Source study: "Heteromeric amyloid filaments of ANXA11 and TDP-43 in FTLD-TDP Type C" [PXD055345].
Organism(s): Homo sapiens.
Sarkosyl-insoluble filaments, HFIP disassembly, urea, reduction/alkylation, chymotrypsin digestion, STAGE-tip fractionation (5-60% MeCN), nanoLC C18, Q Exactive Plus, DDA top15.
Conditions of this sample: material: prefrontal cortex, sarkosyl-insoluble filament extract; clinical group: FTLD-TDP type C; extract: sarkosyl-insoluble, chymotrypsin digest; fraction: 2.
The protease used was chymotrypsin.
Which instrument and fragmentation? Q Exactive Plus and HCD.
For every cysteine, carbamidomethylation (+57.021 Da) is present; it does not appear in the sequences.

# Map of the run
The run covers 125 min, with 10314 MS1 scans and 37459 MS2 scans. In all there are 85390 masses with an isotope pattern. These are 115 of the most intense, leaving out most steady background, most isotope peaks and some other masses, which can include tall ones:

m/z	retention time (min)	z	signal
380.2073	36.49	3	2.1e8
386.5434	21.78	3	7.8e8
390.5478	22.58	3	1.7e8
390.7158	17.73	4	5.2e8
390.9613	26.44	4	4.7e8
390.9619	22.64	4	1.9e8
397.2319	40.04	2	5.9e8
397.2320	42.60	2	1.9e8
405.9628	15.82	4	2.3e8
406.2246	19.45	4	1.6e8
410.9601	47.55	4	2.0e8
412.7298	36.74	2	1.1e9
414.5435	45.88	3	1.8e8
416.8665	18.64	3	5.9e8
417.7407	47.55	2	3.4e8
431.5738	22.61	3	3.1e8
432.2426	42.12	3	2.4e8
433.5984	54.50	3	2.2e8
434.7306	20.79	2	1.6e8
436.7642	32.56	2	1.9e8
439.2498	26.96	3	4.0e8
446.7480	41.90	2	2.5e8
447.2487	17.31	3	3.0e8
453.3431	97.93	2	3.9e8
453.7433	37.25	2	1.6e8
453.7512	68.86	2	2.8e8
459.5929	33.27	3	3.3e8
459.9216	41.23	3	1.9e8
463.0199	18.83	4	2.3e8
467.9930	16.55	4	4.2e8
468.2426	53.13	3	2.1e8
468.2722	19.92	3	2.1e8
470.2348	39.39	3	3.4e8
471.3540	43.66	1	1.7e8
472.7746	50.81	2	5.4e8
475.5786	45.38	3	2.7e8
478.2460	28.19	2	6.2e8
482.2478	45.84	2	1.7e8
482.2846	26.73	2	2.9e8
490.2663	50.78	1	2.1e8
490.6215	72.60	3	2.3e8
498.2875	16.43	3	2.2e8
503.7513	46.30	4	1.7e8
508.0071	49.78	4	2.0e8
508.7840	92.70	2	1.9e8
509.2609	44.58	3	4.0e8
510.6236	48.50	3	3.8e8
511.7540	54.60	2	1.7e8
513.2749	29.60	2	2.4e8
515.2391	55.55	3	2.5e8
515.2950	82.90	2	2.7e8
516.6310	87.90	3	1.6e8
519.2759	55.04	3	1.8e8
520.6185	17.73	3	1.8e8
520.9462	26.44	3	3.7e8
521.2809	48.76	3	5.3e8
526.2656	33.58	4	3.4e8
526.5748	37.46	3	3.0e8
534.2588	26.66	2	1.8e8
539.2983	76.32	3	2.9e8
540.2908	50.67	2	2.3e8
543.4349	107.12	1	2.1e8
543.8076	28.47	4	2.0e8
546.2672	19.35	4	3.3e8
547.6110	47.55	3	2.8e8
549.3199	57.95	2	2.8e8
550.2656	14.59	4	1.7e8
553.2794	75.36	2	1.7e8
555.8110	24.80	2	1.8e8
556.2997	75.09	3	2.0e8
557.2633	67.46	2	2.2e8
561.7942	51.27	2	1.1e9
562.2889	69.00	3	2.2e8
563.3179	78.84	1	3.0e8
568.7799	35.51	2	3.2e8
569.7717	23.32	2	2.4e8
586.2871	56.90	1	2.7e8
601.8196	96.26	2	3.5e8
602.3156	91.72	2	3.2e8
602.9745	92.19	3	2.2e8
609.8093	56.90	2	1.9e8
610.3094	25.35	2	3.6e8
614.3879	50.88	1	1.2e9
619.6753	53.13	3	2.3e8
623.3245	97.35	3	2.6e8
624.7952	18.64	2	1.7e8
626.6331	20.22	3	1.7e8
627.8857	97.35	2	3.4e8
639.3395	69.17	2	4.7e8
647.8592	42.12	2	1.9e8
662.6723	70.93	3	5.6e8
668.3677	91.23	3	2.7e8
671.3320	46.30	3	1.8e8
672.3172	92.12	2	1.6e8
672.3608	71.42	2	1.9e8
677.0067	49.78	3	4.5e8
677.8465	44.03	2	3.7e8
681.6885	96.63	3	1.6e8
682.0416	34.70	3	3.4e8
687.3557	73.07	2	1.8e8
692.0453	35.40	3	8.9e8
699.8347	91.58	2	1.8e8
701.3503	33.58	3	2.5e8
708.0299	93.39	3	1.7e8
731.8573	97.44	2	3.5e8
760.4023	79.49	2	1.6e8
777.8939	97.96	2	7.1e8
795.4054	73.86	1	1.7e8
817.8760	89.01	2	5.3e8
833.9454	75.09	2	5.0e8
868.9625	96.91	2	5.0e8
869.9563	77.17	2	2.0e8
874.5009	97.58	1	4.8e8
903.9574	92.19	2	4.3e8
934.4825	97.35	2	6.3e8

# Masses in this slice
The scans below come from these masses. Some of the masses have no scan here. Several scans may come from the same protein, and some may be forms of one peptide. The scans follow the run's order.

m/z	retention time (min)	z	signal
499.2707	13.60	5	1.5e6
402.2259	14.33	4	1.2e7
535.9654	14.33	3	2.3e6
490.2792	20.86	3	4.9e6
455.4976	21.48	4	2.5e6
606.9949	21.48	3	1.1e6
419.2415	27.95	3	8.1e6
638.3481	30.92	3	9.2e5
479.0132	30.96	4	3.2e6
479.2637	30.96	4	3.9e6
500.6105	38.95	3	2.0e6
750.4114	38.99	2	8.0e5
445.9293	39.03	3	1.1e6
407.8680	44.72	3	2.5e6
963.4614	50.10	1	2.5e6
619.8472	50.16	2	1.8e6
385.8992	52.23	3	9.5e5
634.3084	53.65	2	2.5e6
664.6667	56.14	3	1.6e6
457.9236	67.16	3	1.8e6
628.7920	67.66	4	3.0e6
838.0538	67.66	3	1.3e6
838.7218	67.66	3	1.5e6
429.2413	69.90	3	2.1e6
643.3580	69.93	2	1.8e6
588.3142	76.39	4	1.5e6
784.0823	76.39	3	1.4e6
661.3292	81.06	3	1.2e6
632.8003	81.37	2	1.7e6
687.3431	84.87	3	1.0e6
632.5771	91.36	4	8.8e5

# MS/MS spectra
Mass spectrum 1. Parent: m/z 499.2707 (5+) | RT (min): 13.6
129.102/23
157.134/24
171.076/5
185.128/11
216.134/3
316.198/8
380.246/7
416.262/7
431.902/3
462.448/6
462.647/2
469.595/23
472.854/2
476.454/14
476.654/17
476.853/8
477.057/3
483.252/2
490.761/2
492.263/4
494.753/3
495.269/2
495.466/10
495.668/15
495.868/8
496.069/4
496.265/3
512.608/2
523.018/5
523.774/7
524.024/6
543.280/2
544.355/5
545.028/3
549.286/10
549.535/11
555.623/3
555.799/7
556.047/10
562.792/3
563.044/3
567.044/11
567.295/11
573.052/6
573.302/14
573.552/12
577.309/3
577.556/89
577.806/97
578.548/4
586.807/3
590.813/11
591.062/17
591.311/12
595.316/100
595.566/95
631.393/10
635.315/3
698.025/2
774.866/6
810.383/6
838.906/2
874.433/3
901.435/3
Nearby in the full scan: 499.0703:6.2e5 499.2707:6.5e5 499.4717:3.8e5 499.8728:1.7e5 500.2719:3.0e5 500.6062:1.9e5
Best match: LASKARAEEESRSTSEKSKQRL at M+1 (0.90)
Protein: Plectin (PLEC, Q15149)
Interpreted peaks:
a2	157.13
b2	185.13
y5^2+	316.20
y6^2+	380.25
y3	416.26
y12^3+	469.60
y21^5+	476.45
y21^5+ iso1	476.65
y21^5+ iso2	476.85
y21^5+ iso3	477.06
prec-H2O^5+	495.47
prec-NH3^5+	495.67
prec-NH3^5+ iso1	495.87
prec-NH3^5+ iso2	496.07
prec-NH3^5+ iso3	496.27
y13^3+	512.61
b10^2+	543.28
y4	544.36
y14^3+	555.62
y5	631.39
y18^3+	698.03

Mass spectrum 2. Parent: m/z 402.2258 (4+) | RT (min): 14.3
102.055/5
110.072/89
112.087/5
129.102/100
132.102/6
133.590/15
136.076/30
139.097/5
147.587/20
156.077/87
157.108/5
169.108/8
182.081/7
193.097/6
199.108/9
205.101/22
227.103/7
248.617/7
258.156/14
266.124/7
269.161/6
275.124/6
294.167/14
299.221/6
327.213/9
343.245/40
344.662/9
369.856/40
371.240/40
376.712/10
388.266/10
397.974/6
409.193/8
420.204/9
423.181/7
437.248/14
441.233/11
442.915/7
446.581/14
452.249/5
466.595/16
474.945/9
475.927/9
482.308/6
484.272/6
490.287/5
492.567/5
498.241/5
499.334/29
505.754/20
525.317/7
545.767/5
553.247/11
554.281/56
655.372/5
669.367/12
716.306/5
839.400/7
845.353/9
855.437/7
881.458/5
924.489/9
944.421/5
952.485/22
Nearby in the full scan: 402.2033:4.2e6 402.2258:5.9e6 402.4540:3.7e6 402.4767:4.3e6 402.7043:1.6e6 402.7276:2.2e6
Best match: RTLKPEEQRQALH (0.99)
Protein: Plectin (PLEC, Q15149)
Interpreted peaks:
Imm-E	102.06
Imm-H	110.07
Imm-R-NH3	112.09
y1	156.08
int. PE-CO	199.11
int. PE	227.10
b2	258.16
y2	269.16
a3	343.25
y9^3+	369.86
b3	371.24
y6^2+	376.71
prec-NH3^4+	397.97
y7^2+	441.23
b11^3+	446.58
b4-NH3	482.31
b12^3+	484.27
b4	499.33
y8^2+	505.75
y9-NH3^2+	545.77
y9^2+	554.28
b11^2+	669.37
y7	881.46

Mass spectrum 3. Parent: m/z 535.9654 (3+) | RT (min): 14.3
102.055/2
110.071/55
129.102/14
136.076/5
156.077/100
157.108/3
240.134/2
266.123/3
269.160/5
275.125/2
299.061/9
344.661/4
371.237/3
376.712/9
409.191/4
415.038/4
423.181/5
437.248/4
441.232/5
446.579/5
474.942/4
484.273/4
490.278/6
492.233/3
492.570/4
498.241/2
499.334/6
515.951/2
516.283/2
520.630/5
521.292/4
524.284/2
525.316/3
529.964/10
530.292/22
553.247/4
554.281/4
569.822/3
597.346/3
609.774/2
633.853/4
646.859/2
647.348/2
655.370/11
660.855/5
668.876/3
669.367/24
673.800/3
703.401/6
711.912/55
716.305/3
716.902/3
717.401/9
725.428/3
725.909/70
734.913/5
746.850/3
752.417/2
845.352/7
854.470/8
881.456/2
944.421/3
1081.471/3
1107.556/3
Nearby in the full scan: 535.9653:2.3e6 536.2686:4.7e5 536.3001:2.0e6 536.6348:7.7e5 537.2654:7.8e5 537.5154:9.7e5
Same neutral mass as scan 2, at another charge and at about the same time. The peaks in common include scan 2's b4, b11^2+, y1, y2, y6^2+, y7, y7^2+ and y9^2+.
Best match: RTLKPEEQRQALH (0.99)
Protein: Plectin (PLEC, Q15149)
Interpreted peaks:
Imm-E	102.06
Imm-H	110.07
y1	156.08
y2	269.16
b3	371.24
y6^2+	376.71
y7^2+	441.23
b4	499.33
prec-H2O^3+	529.96
prec-NH3^3+	530.29
y9^2+	554.28
b9^2+	569.82
b10^2+	633.85
b11-NH3^2+	660.86
b11^2+	669.37
b12-H2O^2+	716.90
b12-NH3^2+	717.40
b6	725.43
b12^2+	725.91
y6	752.42
b7	854.47
y7	881.46
y9	1107.56

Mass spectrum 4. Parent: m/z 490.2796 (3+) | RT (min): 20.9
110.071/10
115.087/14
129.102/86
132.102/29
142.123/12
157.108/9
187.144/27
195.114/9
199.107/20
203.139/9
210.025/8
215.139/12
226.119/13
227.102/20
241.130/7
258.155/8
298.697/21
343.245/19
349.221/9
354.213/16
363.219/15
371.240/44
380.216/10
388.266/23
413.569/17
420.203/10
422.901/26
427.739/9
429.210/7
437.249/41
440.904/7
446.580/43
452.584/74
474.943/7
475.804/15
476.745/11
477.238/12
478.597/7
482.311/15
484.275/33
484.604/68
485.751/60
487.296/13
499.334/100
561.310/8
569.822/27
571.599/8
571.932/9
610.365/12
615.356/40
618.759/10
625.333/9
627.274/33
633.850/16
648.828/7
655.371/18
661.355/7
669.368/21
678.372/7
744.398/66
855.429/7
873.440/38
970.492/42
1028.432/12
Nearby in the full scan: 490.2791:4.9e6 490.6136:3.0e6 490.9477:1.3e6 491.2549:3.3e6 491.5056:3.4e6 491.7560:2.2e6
Compared with scan 2, the neutral mass is about 137.06 Da lighter. Recurring here: that scan's b2, b3, b4 and b11^2+. Shifted by that mass, divided by the ion's charge: scan 2's y2 to 132.10 (y1 here), y7 to 744.40 (y6 here), y9^2+ to 485.75 (y8^2+ here).
Best match: RTLKPEEQRQAL (0.99)
Protein: Plectin (PLEC, Q15149)
Interpreted peaks:
y1	132.10
int. TL-CO	187.14
int. PE-CO	199.11
y2	203.14
int. TL	215.14
int. PE	227.10
b2-NH3	241.13
b2	258.16
b5^2+	298.70
a3	343.25
b3-NH3	354.21
b6^2+	363.22
b3	371.24
b7^2+	427.74
y8-H2O^2+	476.75
y8-NH3^2+	477.24
b4-NH3	482.31
prec-H2O^3+	484.28
prec-NH3^3+	484.60
y8^2+	485.75
y4	487.30
b4	499.33
b9-NH3^2+	561.31
b9^2+	569.82
y5	615.36
b10-NH3^2+	625.33
b10^2+	633.85
b11^2+	669.37
y6	744.40
y7-H2O	855.43
y7	873.44
y8	970.49

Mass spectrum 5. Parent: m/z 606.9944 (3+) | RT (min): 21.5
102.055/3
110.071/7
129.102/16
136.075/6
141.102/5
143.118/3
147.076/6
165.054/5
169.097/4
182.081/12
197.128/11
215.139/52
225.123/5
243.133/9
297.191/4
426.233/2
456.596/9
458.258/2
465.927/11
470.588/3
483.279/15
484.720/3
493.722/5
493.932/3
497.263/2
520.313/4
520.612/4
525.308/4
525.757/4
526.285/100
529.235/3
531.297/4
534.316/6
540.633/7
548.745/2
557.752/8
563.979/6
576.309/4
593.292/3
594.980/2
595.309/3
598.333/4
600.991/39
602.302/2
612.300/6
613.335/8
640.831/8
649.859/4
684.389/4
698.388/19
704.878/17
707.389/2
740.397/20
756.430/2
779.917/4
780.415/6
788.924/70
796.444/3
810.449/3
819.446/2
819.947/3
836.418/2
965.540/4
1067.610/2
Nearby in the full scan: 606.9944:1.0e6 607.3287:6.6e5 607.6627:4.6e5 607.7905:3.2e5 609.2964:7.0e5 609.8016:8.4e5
Best match: ELPAKEADKNRSKGIY (0.90)
Protein: Plectin (PLEC, Q15149)
Interpreted peaks:
a1	102.06
Imm-Y	136.08
int. PA-CO	141.10
int. PA	169.10
y1	182.08
a2	215.14
b2-H2O	225.12
b2	243.13
int. PAK	297.19
int. PAKE	426.23
y8^2+	483.28
y13^3+	493.93
y14^3+	526.29
y15^3+	563.98
y10^2+	576.31
prec-H2O^3+	600.99
int. PAKEAD	612.30
y11^2+	640.83
y12^2+	704.88
y13^2+	740.40
y14-H2O^2+	779.92
y14-NH3^2+	780.42
y14^2+	788.92
b15-H2O^2+	810.45
b15^2+	819.45
b15^2+ iso1	819.95
b8-H2O	836.42

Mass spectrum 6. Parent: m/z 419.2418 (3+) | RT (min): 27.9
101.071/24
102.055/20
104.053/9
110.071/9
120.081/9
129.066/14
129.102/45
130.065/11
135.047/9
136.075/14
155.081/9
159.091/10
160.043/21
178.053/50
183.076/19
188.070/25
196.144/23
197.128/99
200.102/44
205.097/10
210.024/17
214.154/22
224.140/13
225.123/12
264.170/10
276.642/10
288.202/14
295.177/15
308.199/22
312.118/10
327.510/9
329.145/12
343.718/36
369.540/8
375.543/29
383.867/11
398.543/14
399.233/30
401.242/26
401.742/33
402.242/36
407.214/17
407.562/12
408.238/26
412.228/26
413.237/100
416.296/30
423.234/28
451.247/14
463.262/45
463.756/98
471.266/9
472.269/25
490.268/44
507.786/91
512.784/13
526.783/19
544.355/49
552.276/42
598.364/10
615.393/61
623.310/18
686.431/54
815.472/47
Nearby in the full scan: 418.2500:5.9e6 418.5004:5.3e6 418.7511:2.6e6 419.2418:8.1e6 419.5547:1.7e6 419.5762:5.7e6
Best match: QLAQEAAQKRL (0.99)
Protein: Plectin (PLEC, Q15149)
Interpreted peaks:
a1	101.07
Imm-E	102.06
int. AQ	200.10
a2	214.15
b2-H2O	224.14
b2-NH3	225.12
y4-NH3^2+	264.17
y2	288.20
b3-H2O	295.18
y5^2+	308.20
int. AQE	329.15
y6^2+	343.72
y7-H2O^2+	399.23
y7^2+	408.24
prec-H2O^3+	413.24
y3	416.30
b4-H2O	423.23
y8-H2O^2+	463.26
y8-NH3^2+	463.76
y8^2+	472.27
y9^2+	507.79
y4	544.36
b5-H2O	552.28
y5-NH3	598.36
y5	615.39
b6-H2O	623.31
y6	686.43
y7	815.47

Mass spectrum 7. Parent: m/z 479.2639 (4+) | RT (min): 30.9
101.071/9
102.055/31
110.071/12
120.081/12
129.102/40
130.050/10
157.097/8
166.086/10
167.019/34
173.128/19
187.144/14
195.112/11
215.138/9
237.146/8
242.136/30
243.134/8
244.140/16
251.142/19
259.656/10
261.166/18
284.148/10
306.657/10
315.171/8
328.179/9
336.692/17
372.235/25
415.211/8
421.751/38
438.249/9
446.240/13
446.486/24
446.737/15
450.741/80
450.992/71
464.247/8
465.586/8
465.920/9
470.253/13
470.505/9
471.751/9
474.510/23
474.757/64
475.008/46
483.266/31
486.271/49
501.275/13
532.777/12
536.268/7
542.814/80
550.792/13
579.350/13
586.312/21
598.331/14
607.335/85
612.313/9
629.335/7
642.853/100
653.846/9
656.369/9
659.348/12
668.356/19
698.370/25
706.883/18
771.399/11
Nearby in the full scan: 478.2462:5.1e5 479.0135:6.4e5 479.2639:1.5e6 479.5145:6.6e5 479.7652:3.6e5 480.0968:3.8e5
Best match: RSKEQAELEAARQRQL at M+1 (0.99)
Protein: Plectin (PLEC, Q15149)
Interpreted peaks:
Imm-Q	101.07
Imm-E	102.06
b4-H2O^2+	242.14
y2-NH3	243.13
b2	244.14
b4^2+	251.14
b5-NH3^2+	306.66
b5^2+	315.17
b3	372.24
b7^2+	415.21
y7^2+	421.75
b8^2+	471.75
prec-H2O^4+	474.51
prec-NH3^4+	474.76
prec-NH3^4+ iso1	475.01
b4-H2O	483.27
y8^2+	486.27
b4	501.28
b9^2+	536.27
y9^2+	542.81
y15^3+	586.31
y10-H2O^2+	598.33
y10^2+	607.34
b5-NH3	612.31
b5	629.34
y11^2+	642.85
y12-NH3^2+	698.37
y12^2+	706.88
y13^2+	771.40

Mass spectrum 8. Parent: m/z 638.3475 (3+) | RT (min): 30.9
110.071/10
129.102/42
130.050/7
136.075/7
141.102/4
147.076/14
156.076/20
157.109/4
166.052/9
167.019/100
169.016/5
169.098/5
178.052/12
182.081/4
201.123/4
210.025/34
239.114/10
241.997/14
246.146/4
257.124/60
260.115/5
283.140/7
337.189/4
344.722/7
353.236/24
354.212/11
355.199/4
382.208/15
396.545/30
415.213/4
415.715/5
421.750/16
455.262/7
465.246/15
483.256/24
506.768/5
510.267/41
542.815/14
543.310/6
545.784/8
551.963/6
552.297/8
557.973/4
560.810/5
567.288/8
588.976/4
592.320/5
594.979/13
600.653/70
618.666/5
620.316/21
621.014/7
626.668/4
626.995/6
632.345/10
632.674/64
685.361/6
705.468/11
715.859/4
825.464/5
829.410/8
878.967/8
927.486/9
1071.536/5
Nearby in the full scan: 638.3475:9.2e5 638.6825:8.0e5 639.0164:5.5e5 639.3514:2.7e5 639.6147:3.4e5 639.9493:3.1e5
Best match: RSKEQAELEAARQRQL (0.90)
Protein: Plectin (PLEC, Q15149)
Interpreted peaks:
b7^2+	415.21
y7^2+	421.75
y9^2+	542.82
prec-H2O^3+	632.35
prec-NH3^3+	632.67
b12^2+	685.36
y7-NH3	825.46
b7	829.41
y15^2+	878.97
b9	1071.54

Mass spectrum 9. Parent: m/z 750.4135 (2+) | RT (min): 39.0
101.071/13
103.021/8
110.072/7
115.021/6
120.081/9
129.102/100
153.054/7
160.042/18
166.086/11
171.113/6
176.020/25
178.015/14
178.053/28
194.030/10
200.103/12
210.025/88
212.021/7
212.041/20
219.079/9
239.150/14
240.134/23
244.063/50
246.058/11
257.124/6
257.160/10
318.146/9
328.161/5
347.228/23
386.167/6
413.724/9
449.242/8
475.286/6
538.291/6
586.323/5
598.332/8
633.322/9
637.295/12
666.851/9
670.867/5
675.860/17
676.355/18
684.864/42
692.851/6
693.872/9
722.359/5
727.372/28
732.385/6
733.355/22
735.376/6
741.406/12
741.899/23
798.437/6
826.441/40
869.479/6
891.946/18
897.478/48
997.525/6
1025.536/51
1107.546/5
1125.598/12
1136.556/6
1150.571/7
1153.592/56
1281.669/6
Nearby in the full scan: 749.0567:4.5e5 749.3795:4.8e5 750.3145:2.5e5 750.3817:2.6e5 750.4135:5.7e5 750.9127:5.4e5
Best match: RLQAEEVAQQKSL (0.99)
Protein: Plectin (PLEC, Q15149)
Interpreted peaks:
Imm-Q	101.07
int. AQQ	328.16
y3	347.23
b7^2+	413.72
b8^2+	449.24
y4	475.29
y5-NH3	586.32
b5	598.33
b12-H2O^2+	675.86
b12-NH3^2+	676.36
b12^2+	684.86
b6	727.37
prec-H2O^2+	741.41
prec-NH3^2+	741.90
b7	826.44
a8	869.48
b8	897.48
b9	1025.54
a10	1125.60
b10	1153.59

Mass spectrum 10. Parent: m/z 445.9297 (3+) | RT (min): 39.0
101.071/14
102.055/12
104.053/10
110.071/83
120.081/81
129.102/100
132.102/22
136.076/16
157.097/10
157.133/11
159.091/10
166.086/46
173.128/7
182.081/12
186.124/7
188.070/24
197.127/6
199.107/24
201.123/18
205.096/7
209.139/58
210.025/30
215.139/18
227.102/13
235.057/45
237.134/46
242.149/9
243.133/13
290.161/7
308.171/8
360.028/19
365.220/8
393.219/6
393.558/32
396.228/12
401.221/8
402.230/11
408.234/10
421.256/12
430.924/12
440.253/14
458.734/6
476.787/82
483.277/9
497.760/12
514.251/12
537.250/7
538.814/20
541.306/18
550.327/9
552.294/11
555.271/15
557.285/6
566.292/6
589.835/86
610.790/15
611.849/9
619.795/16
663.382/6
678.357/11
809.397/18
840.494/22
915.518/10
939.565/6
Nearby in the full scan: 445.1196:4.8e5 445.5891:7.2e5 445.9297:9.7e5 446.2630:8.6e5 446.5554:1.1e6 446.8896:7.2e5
Best match: HVAILEREKQL (0.99)
Protein: Plectin (PLEC, Q15149)
Interpreted peaks:
Imm-Q	101.07
Imm-E	102.06
Imm-H	110.07
y1	132.10
a2	209.14
b2	237.13
y2-H2O	242.15
y2-NH3	243.13
b3-H2O	290.16
b3	308.17
b4	421.26
prec-NH3^3+	440.25
b9^2+	538.81
y9^2+	550.33
b6	663.38
y7	915.52

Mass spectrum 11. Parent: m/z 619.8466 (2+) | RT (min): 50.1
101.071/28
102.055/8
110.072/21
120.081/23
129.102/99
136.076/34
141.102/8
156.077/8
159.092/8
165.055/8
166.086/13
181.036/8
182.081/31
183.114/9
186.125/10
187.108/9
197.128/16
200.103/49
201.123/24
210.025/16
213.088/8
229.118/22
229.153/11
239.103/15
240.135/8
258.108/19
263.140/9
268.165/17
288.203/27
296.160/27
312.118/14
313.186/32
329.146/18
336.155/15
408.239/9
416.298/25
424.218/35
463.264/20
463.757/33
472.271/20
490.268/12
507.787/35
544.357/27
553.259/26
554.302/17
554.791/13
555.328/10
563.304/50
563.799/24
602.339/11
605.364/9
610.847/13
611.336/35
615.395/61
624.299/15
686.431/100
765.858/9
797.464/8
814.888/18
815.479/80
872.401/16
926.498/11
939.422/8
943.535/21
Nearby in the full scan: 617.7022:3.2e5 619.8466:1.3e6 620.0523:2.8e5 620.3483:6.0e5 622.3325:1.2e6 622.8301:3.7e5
Relative to scan 6, this peptide measures about 17.02 Da lighter. The peaks in common include that scan's y3, y4, y5, y6, y7, y7^2+, y8^2+ and y9^2+.
Best match: [Gln->pyro-Glu]-QLAQEAAQKRL (0.99)
Protein: Plectin (PLEC, Q15149)
Interpreted peaks:
Imm-Q	101.07
Imm-E	102.06
a2	197.13
int. AQ	200.10
int. QE	258.11
a3	268.17
y2	288.20
b3	296.16
int. LAQ	313.19
int. AQE	329.15
y7^2+	408.24
y3	416.30
b4	424.22
y8-H2O^2+	463.26
y8-NH3^2+	463.76
y8^2+	472.27
y9^2+	507.79
y4	544.36
b5	553.26
b10^2+	554.30
y10-H2O^2+	555.33
prec-H2O^2+	610.85
prec-NH3^2+	611.34
y5	615.40
b6	624.30
y6	686.43
y7-H2O	797.46
y7	815.48
y8-NH3	926.50
y8	943.54

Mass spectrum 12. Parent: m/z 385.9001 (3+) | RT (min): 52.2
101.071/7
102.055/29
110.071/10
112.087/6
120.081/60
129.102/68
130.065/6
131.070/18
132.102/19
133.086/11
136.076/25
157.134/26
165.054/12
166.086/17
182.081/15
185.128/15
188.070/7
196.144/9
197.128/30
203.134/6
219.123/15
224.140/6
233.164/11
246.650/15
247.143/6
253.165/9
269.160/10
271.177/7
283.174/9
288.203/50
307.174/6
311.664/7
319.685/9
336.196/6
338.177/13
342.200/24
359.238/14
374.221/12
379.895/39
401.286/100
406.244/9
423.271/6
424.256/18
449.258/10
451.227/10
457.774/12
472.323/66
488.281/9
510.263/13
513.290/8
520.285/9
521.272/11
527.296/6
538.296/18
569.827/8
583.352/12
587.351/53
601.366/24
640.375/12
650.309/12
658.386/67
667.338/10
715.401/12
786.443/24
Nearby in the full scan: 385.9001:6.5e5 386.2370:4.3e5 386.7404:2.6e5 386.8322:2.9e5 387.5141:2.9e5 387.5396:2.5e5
Best match: QLKANEALRL (0.99)
Protein: Plectin (PLEC, Q15149)
Interpreted peaks:
a1	101.07
Imm-E	102.06
Imm-R-NH3	112.09
y1	132.10
b2-H2O	224.14
b5-H2O^2+	269.16
y2-NH3	271.18
y2	288.20
prec-H2O^3+	379.90
y3	401.29
b4-H2O	423.27
b4-NH3	424.26
y8-NH3^2+	449.26
y8^2+	457.77
y4	472.32
b5-NH3	538.30
y5-H2O	583.35
y5	601.37
b6-NH3	667.34
y7	786.44

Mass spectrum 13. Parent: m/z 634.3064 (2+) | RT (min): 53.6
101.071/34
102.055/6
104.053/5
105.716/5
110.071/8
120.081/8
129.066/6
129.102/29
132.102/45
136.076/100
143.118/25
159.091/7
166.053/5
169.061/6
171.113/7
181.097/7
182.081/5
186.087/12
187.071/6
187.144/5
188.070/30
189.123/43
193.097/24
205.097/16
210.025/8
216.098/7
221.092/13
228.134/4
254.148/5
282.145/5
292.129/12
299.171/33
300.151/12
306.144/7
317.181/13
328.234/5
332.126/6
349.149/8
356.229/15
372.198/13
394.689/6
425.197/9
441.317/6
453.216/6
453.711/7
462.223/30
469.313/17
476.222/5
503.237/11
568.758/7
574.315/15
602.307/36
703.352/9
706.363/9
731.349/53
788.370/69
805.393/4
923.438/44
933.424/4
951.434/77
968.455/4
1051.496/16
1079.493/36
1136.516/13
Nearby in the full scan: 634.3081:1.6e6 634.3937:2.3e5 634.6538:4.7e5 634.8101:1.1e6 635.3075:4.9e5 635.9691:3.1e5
Best match: SQRMVEGYQGL (0.99)
Protein: Plectin (PLEC, Q15149)
Interpreted peaks:
Imm-Q	101.07
Imm-E	102.06
Imm-M	104.05
y1	132.10
Imm-Y	136.08
int. EG-H2O	169.06
y2-H2O	171.11
int. QG	186.09
int. EG	187.07
y2	189.12
int. GY-CO	193.10
b2	216.10
int. GY	221.09
int. YQ	292.13
y3-H2O	299.17
y3-NH3	300.15
y3	317.18
int. GYQ	349.15
b3	372.20
b7^2+	394.69
b8^2+	476.22
b4	503.24
b10^2+	568.76
a5	574.32
b5	602.31
a6	703.35
b6	731.35
b7	788.37
a8	923.44
b8-H2O	933.42
b8	951.43
a9	1051.50
b9	1079.49
b10	1136.52

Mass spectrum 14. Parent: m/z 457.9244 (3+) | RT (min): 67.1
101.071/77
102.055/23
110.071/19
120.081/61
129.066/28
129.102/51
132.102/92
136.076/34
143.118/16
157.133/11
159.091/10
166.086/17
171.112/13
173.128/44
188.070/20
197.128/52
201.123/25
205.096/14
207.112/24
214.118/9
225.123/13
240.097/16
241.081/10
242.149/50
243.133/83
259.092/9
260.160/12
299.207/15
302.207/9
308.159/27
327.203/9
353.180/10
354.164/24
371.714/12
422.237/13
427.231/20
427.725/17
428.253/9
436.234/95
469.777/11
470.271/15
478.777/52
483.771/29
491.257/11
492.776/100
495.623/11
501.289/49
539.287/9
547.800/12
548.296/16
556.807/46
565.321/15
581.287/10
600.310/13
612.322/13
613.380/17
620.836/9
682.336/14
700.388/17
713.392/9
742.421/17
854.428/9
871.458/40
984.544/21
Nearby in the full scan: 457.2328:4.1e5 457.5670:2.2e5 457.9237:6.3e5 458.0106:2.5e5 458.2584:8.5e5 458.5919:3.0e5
Best match: KRSIQEELQQL (0.99)
Protein: Plectin (PLEC, Q15149)
Interpreted peaks:
Imm-Q	101.07
Imm-E	102.06
y1	132.10
y2-H2O	242.15
y2-NH3	243.13
y2	260.16
b6^2+	371.71
b7-H2O^2+	427.23
b7-NH3^2+	427.73
b7^2+	436.23
b8-H2O^2+	483.77
b8^2+	492.78
b9-H2O^2+	547.80
b9-NH3^2+	548.30
b9^2+	556.81
b10-NH3^2+	612.32
b5	613.38
b10^2+	620.84
b6	742.42
b7-NH3	854.43
b7	871.46
b8	984.54

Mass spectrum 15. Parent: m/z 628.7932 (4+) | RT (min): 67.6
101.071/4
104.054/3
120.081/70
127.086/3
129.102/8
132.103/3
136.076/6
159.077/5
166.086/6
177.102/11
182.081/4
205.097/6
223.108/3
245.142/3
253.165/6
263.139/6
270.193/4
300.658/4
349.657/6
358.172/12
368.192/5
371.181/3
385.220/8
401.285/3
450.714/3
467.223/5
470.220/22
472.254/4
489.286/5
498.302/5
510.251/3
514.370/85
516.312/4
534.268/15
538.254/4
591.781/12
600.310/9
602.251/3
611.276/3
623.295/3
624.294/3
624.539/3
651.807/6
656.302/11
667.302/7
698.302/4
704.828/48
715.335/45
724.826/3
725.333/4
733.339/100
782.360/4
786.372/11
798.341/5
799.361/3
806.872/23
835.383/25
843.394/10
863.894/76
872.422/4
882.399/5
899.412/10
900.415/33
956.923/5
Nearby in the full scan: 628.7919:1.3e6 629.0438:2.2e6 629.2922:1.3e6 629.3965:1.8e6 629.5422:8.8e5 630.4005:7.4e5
Best match: LRDSQDAGGFGPEDRLMAEREY (0.99)
Protein: Plectin (PLEC, Q15149)
Interpreted peaks:
Imm-Q	101.07
Imm-M	104.05
Imm-F	120.08
b2-NH3^2+	127.09
Imm-Y	136.08
int. GF-CO	177.10
y1	182.08
int. GF	205.10
b2-NH3	253.17
b2	270.19
b5^2+	300.66
b6-NH3^2+	349.66
b6^2+	358.17
b3-NH3	368.19
b3	385.22
b9^2+	450.71
y3	467.22
y11^3+	470.22
b4	472.25
y8^2+	534.27
y13^3+	538.25
y9^2+	591.78
b5	600.31
prec-H2O^4+	624.29
prec-NH3^4+	624.54
y10^2+	656.30
y5	667.30
b6-NH3	698.30
y11^2+	704.83
b6	715.34
y12-NH3^2+	724.83
y12-NH3^2+ iso1	725.33
y12^2+	733.34
b7	786.37
y6	798.34
y13^2+	806.87
y14^2+	835.38
b8	843.39
y15^2+	863.89
a9	872.42
b9-H2O	882.40
y16^2+	899.41
b9	900.42
y17^2+	956.92

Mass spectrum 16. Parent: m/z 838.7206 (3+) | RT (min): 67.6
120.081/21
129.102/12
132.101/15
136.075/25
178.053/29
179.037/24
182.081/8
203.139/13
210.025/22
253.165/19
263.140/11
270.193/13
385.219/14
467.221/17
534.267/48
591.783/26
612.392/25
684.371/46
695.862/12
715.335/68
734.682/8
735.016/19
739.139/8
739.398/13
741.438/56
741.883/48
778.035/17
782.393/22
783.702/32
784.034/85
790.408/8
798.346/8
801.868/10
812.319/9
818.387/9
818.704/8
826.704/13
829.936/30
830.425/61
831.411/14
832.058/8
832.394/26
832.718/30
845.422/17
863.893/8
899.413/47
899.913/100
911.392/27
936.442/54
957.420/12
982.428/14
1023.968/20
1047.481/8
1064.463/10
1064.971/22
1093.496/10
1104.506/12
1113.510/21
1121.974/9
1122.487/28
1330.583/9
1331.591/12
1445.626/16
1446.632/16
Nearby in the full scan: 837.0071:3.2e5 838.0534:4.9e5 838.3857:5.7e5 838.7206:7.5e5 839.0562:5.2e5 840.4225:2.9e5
Best match: LRDSQDAGGFGPEDRLMAEREY at M+2 (0.99)
Protein: Plectin (PLEC, Q15149)
Interpreted peaks:
Imm-F	120.08
Imm-Y	136.08
y1	182.08
b2-NH3	253.17
b2	270.19
b3	385.22
y3	467.22
y8^2+	534.27
y9^2+	591.78
b6	715.34
y6	798.35
prec-H2O^3+	832.06
prec-H2O^3+ iso1	832.39
y15^2+	863.89
y16^2+	899.41
y16^2+ iso1	899.91
b10	1047.48
y19^2+	1064.46
y19^2+ iso1	1064.97
b11	1104.51
y20^2+	1121.97
b13	1330.58
b13 iso1	1331.59
b14	1445.63
b14 iso1	1446.63

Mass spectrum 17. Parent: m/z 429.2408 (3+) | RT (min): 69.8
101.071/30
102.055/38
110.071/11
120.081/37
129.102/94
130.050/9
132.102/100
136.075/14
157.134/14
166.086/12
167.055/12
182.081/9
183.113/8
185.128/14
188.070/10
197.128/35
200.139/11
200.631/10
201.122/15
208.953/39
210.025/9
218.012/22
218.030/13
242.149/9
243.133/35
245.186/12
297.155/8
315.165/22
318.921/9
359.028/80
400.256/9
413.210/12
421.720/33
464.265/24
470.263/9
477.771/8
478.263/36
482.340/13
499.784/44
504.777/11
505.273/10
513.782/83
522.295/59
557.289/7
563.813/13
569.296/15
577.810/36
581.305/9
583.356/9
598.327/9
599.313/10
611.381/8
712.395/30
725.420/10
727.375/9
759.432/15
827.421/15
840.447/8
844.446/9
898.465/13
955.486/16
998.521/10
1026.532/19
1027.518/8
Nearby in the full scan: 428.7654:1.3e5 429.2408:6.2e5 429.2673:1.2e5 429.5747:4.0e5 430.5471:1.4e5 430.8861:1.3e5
Best match: KADIEERLAQL (0.99)
Protein: Plectin (PLEC, Q15149)
Interpreted peaks:
Imm-Q	101.07
Imm-E	102.06
y1	132.10
b2-NH3	183.11
b2	200.14
y2-H2O	242.15
y2-NH3	243.13
b3-H2O	297.16
b3	315.17
b7-NH3^2+	413.21
b7^2+	421.72
b8^2+	478.26
b9-H2O^2+	504.78
b9-NH3^2+	505.27
b9^2+	513.78
b5	557.29
b10-NH3^2+	569.30
b10^2+	577.81
y5-NH3	583.36
y6-NH3	712.40
y7-H2O	840.45

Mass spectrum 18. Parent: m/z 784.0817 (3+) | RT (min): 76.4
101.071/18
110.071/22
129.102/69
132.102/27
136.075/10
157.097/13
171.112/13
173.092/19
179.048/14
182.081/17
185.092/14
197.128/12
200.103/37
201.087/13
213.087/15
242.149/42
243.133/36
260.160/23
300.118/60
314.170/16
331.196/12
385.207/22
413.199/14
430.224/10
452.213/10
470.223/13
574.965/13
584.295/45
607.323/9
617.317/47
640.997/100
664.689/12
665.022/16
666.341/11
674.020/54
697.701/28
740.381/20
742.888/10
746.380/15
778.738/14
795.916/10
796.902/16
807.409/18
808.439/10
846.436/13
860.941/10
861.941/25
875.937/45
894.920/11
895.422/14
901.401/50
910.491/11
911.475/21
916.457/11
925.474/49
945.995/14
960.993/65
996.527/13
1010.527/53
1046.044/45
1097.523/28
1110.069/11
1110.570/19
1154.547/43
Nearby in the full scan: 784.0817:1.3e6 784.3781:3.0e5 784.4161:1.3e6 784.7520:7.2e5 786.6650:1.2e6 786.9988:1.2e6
Best match: AEKTAQLERSLQEEHVAVAQL (0.99)
Protein: Plectin (PLEC, Q15149)
Interpreted peaks:
Imm-Q	101.07
Imm-H	110.07
y1	132.10
a2	173.09
b2	201.09
y2-H2O	242.15
y2-NH3	243.13
y2	260.16
y3-NH3	314.17
y3	331.20
b4-NH3	413.20
b4	430.22
b13^2+	742.89
y14-H2O^2+	795.92
b14^2+	807.41
b15^2+	875.94
b16^2+	925.47
b17^2+	960.99
b18^2+	1010.53
b19^2+	1046.04
b20^2+	1110.07
b20^2+ iso1	1110.57
Probable co-eluting peptide: SPDLGPVPHEGLGEY, charge 2, m/z 783.87; its peaks: y1 182.08, b2 185.09, b3 300.12, b5 470.22, b7 666.34, y8 901.40, y10 1097.52, y11 1154.55

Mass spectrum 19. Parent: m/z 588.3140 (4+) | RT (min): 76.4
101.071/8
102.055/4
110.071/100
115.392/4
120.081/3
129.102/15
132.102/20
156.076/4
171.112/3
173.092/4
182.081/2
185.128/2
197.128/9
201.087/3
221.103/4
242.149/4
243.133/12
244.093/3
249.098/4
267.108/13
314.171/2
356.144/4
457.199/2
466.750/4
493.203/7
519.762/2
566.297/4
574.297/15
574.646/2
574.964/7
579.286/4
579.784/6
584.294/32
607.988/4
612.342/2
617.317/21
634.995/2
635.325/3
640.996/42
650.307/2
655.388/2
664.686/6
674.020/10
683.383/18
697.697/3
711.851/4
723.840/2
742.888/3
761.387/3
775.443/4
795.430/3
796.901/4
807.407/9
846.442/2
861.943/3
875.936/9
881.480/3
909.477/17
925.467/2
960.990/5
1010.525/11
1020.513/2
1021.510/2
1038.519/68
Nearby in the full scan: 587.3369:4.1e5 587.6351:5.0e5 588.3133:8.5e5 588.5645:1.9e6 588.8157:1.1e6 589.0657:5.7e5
The same neutral mass as scan 18, in a different charge state and at about the same time. The peaks in common include that scan's b2, b13^2+, b14^2+, b15^2+, b16^2+, b17^2+, b18^2+ and y1.
Best match: AEKTAQLERSLQEEHVAVAQL (0.99)
Protein: Plectin (PLEC, Q15149)
Interpreted peaks:
Imm-Q	101.07
Imm-E	102.06
Imm-H	110.07
y1	132.10
int. VA	171.11
a2	173.09
b2	201.09
y2-H2O	242.15
y2-NH3	243.13
int. EH-H2O	249.10
int. EH	267.11
y3-NH3	314.17
y15^3+	574.65
b15^3+	584.29
b16^3+	617.32
b17^3+	641.00
b18^3+	674.02
b19^3+	697.70
b13^2+	742.89
b14^2+	807.41
b15^2+	875.94
b16^2+	925.47
b17^2+	960.99
b18^2+	1010.53

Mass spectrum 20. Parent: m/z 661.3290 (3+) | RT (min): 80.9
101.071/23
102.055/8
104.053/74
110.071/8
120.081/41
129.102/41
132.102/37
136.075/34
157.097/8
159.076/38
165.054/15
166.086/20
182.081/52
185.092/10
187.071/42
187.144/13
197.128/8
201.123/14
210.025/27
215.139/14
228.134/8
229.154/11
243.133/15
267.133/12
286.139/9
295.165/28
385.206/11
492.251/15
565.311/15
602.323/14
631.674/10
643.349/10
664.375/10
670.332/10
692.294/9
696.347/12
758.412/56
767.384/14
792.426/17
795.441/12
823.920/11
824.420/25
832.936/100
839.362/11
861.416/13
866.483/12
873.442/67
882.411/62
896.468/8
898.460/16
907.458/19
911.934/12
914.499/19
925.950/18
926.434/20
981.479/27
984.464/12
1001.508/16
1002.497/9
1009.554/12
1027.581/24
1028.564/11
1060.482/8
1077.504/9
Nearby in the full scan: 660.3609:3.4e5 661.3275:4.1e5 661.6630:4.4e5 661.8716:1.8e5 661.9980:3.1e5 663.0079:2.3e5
Best match: DAMPRVPDVQDGVRANEL (0.99)
Protein: Plectin (PLEC, Q15149)
Interpreted peaks:
Imm-Q	101.07
Imm-E	102.06
Imm-M	104.05
int. GV-CO	129.10
y1	132.10
int. GV	157.10
a2	159.08
b2	187.07
int. VP	197.13
int. VQ	228.13
y2-H2O	243.13
b5^2+	286.14
y9-H2O^2+	492.25
int. PRVPD	565.31
y5	602.32
int. PRVPDV	664.38
b6	670.33
y7	758.41
b7	767.38
y15-NH3^2+	824.42
y15^2+	832.94
b16^2+	861.42
y8	873.44
b8	882.41
y16^2+	898.46
b17^2+	925.95
b9	981.48
y9-NH3	984.46
y9	1001.51

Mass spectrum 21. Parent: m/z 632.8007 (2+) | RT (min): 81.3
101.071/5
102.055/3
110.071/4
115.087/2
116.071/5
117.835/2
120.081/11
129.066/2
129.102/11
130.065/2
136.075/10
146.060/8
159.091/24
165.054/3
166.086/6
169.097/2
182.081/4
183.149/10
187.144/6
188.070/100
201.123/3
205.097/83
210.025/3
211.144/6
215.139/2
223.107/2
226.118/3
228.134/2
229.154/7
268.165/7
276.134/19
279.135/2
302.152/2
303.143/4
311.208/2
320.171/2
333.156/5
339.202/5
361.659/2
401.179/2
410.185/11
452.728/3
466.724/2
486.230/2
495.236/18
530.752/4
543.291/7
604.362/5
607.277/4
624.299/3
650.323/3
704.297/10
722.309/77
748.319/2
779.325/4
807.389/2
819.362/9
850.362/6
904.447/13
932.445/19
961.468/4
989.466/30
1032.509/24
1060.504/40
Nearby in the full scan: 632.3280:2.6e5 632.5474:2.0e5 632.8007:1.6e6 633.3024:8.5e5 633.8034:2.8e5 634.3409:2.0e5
Best match: YRESADPLGAW (0.99)
Protein: Plectin (PLEC, Q15149)
Interpreted peaks:
int. GA-CO	101.07
Imm-E	102.06
int. GA	129.07
Imm-Y	136.08
Imm-W	159.09
int. PL-CO	183.15
y1	205.10
int. PL	211.14
int. PLG	268.17
y2	276.13
b2-NH3	303.14
b2	320.17
y3	333.16
int. PLGA	339.20
b6^2+	361.66
b7-H2O^2+	401.18
b7^2+	410.19
b8^2+	466.72
b9-H2O^2+	486.23
b9^2+	495.24
b10^2+	530.75
y5	543.29
b5	607.28
b6-H2O	704.30
b6	722.31
b7	819.36
a8	904.45
b8	932.45
a9	961.47
b9	989.47
a10	1032.51
b10	1060.50

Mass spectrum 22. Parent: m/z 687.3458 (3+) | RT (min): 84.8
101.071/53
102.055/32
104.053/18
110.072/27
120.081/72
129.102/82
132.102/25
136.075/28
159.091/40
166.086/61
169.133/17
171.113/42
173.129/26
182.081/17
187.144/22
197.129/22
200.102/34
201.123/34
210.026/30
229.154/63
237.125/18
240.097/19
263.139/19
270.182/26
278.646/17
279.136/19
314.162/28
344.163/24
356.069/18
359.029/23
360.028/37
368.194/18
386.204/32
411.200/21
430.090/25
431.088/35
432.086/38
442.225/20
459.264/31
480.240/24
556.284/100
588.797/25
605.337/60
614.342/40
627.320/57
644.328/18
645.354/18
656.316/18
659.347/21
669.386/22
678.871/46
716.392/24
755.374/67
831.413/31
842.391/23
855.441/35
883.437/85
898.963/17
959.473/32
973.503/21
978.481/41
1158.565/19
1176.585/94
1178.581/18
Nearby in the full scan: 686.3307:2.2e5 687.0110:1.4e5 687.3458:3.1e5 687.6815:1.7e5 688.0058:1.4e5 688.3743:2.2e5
Best match: RAQAEAQQPTFDALRDEL at M+1 (0.99)
Protein: Plectin (PLEC, Q15149)
Interpreted peaks:
Imm-Q	101.07
Imm-E	102.06
Imm-F	120.08
y1	132.10
b5^2+	278.65
b6^2+	314.16
b8^2+	442.23
b5	556.28
y10^2+	588.80
b6	627.32
y5	645.35
y6	716.39
b7	755.37
y7	831.41
a8	855.44
b8	883.44
y8	978.48
y10-H2O	1158.57
y10	1176.59

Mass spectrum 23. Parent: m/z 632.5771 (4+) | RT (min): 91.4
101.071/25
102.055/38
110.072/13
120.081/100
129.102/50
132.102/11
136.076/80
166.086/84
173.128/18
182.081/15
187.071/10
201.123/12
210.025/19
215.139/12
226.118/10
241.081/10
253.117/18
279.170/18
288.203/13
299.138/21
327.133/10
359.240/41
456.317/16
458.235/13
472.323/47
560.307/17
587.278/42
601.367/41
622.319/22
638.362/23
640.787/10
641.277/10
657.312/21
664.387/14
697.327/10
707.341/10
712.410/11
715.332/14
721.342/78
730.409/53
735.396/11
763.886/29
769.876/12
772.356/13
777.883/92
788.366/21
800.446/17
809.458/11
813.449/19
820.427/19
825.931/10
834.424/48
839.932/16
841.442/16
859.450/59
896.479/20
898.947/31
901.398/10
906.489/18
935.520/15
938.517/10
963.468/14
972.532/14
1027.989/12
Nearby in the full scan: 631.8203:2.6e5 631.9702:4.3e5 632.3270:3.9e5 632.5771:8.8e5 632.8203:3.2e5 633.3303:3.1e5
Best match: RAETEQGEQQRQLLEEELARL at M+1 (0.99)
Protein: Plectin (PLEC, Q15149)
Interpreted peaks:
Imm-Q	101.07
Imm-E	102.06
y1	132.10
int. GE	187.07
y2	288.20
y3	359.24
b4	458.24
y4	472.32
b5	587.28
y5	601.37
b11^2+	657.31
b6-H2O	697.33
b6	715.33
b12^2+	721.34
y6	730.41
b7	772.36
b13^2+	777.88
y13^2+	813.45
b14^2+	834.42
y7-H2O	841.44
y7	859.45
b15^2+	898.95
b8	901.40
y15^2+	906.49
b16^2+	963.47
y8	972.53
b17^2+	1027.99

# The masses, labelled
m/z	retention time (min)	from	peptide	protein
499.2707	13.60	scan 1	LASKARAEEESRSTSEKSKQRL at M+1	PLEC
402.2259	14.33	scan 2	RTLKPEEQRQALH	PLEC
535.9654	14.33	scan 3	RTLKPEEQRQALH	PLEC
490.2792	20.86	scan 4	RTLKPEEQRQAL	PLEC
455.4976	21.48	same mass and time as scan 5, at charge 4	ELPAKEADKNRSKGIY	PLEC
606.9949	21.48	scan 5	ELPAKEADKNRSKGIY	PLEC
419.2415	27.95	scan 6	QLAQEAAQKRL	PLEC
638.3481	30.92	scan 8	RSKEQAELEAARQRQL	PLEC
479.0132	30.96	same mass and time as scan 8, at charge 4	RSKEQAELEAARQRQL	PLEC
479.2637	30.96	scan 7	RSKEQAELEAARQRQL at M+1	PLEC
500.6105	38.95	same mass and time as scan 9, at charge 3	RLQAEEVAQQKSL	PLEC
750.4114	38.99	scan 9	RLQAEEVAQQKSL	PLEC
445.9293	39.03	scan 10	HVAILEREKQL	PLEC
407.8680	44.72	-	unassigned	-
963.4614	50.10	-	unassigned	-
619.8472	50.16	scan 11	[Gln->pyro-Glu]-QLAQEAAQKRL	PLEC
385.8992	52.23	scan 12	QLKANEALRL	PLEC
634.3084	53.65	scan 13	SQRMVEGYQGL	PLEC
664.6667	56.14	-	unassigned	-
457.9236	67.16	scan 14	KRSIQEELQQL	PLEC
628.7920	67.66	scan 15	LRDSQDAGGFGPEDRLMAEREY	PLEC
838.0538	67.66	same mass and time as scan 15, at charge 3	LRDSQDAGGFGPEDRLMAEREY	PLEC
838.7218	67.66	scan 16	LRDSQDAGGFGPEDRLMAEREY at M+2	PLEC
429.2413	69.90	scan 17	KADIEERLAQL	PLEC
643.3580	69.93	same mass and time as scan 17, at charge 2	KADIEERLAQL	PLEC
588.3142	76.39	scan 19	AEKTAQLERSLQEEHVAVAQL	PLEC
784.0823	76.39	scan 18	AEKTAQLERSLQEEHVAVAQL	PLEC
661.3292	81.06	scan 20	DAMPRVPDVQDGVRANEL	PLEC
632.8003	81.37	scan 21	YRESADPLGAW	PLEC
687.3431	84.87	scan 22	RAQAEAQQPTFDALRDEL at M+1	PLEC
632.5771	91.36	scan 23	RAETEQGEQQRQLLEEELARL at M+1	PLEC

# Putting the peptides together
- Scans 1, 2, 3, 4, 5, 6, 7, 8, 9, 10, 11, 12, 13, 14, 15, 16, 17, 18, 19, 20, 21, 22 and 23: 18 peptides of Plectin (PLEC, Q15149). These scans cover residues 305-315, 397-414, 465-480, 511-521, 1052-1064, 1074-1095, 1273-1290, 1349-1359, 1552-1562, 1723-1743, 1772-1794, 1856-1876, 1905-1926, 2025-2035, 2097-2112 and 2174-2184 of its 4684 residues.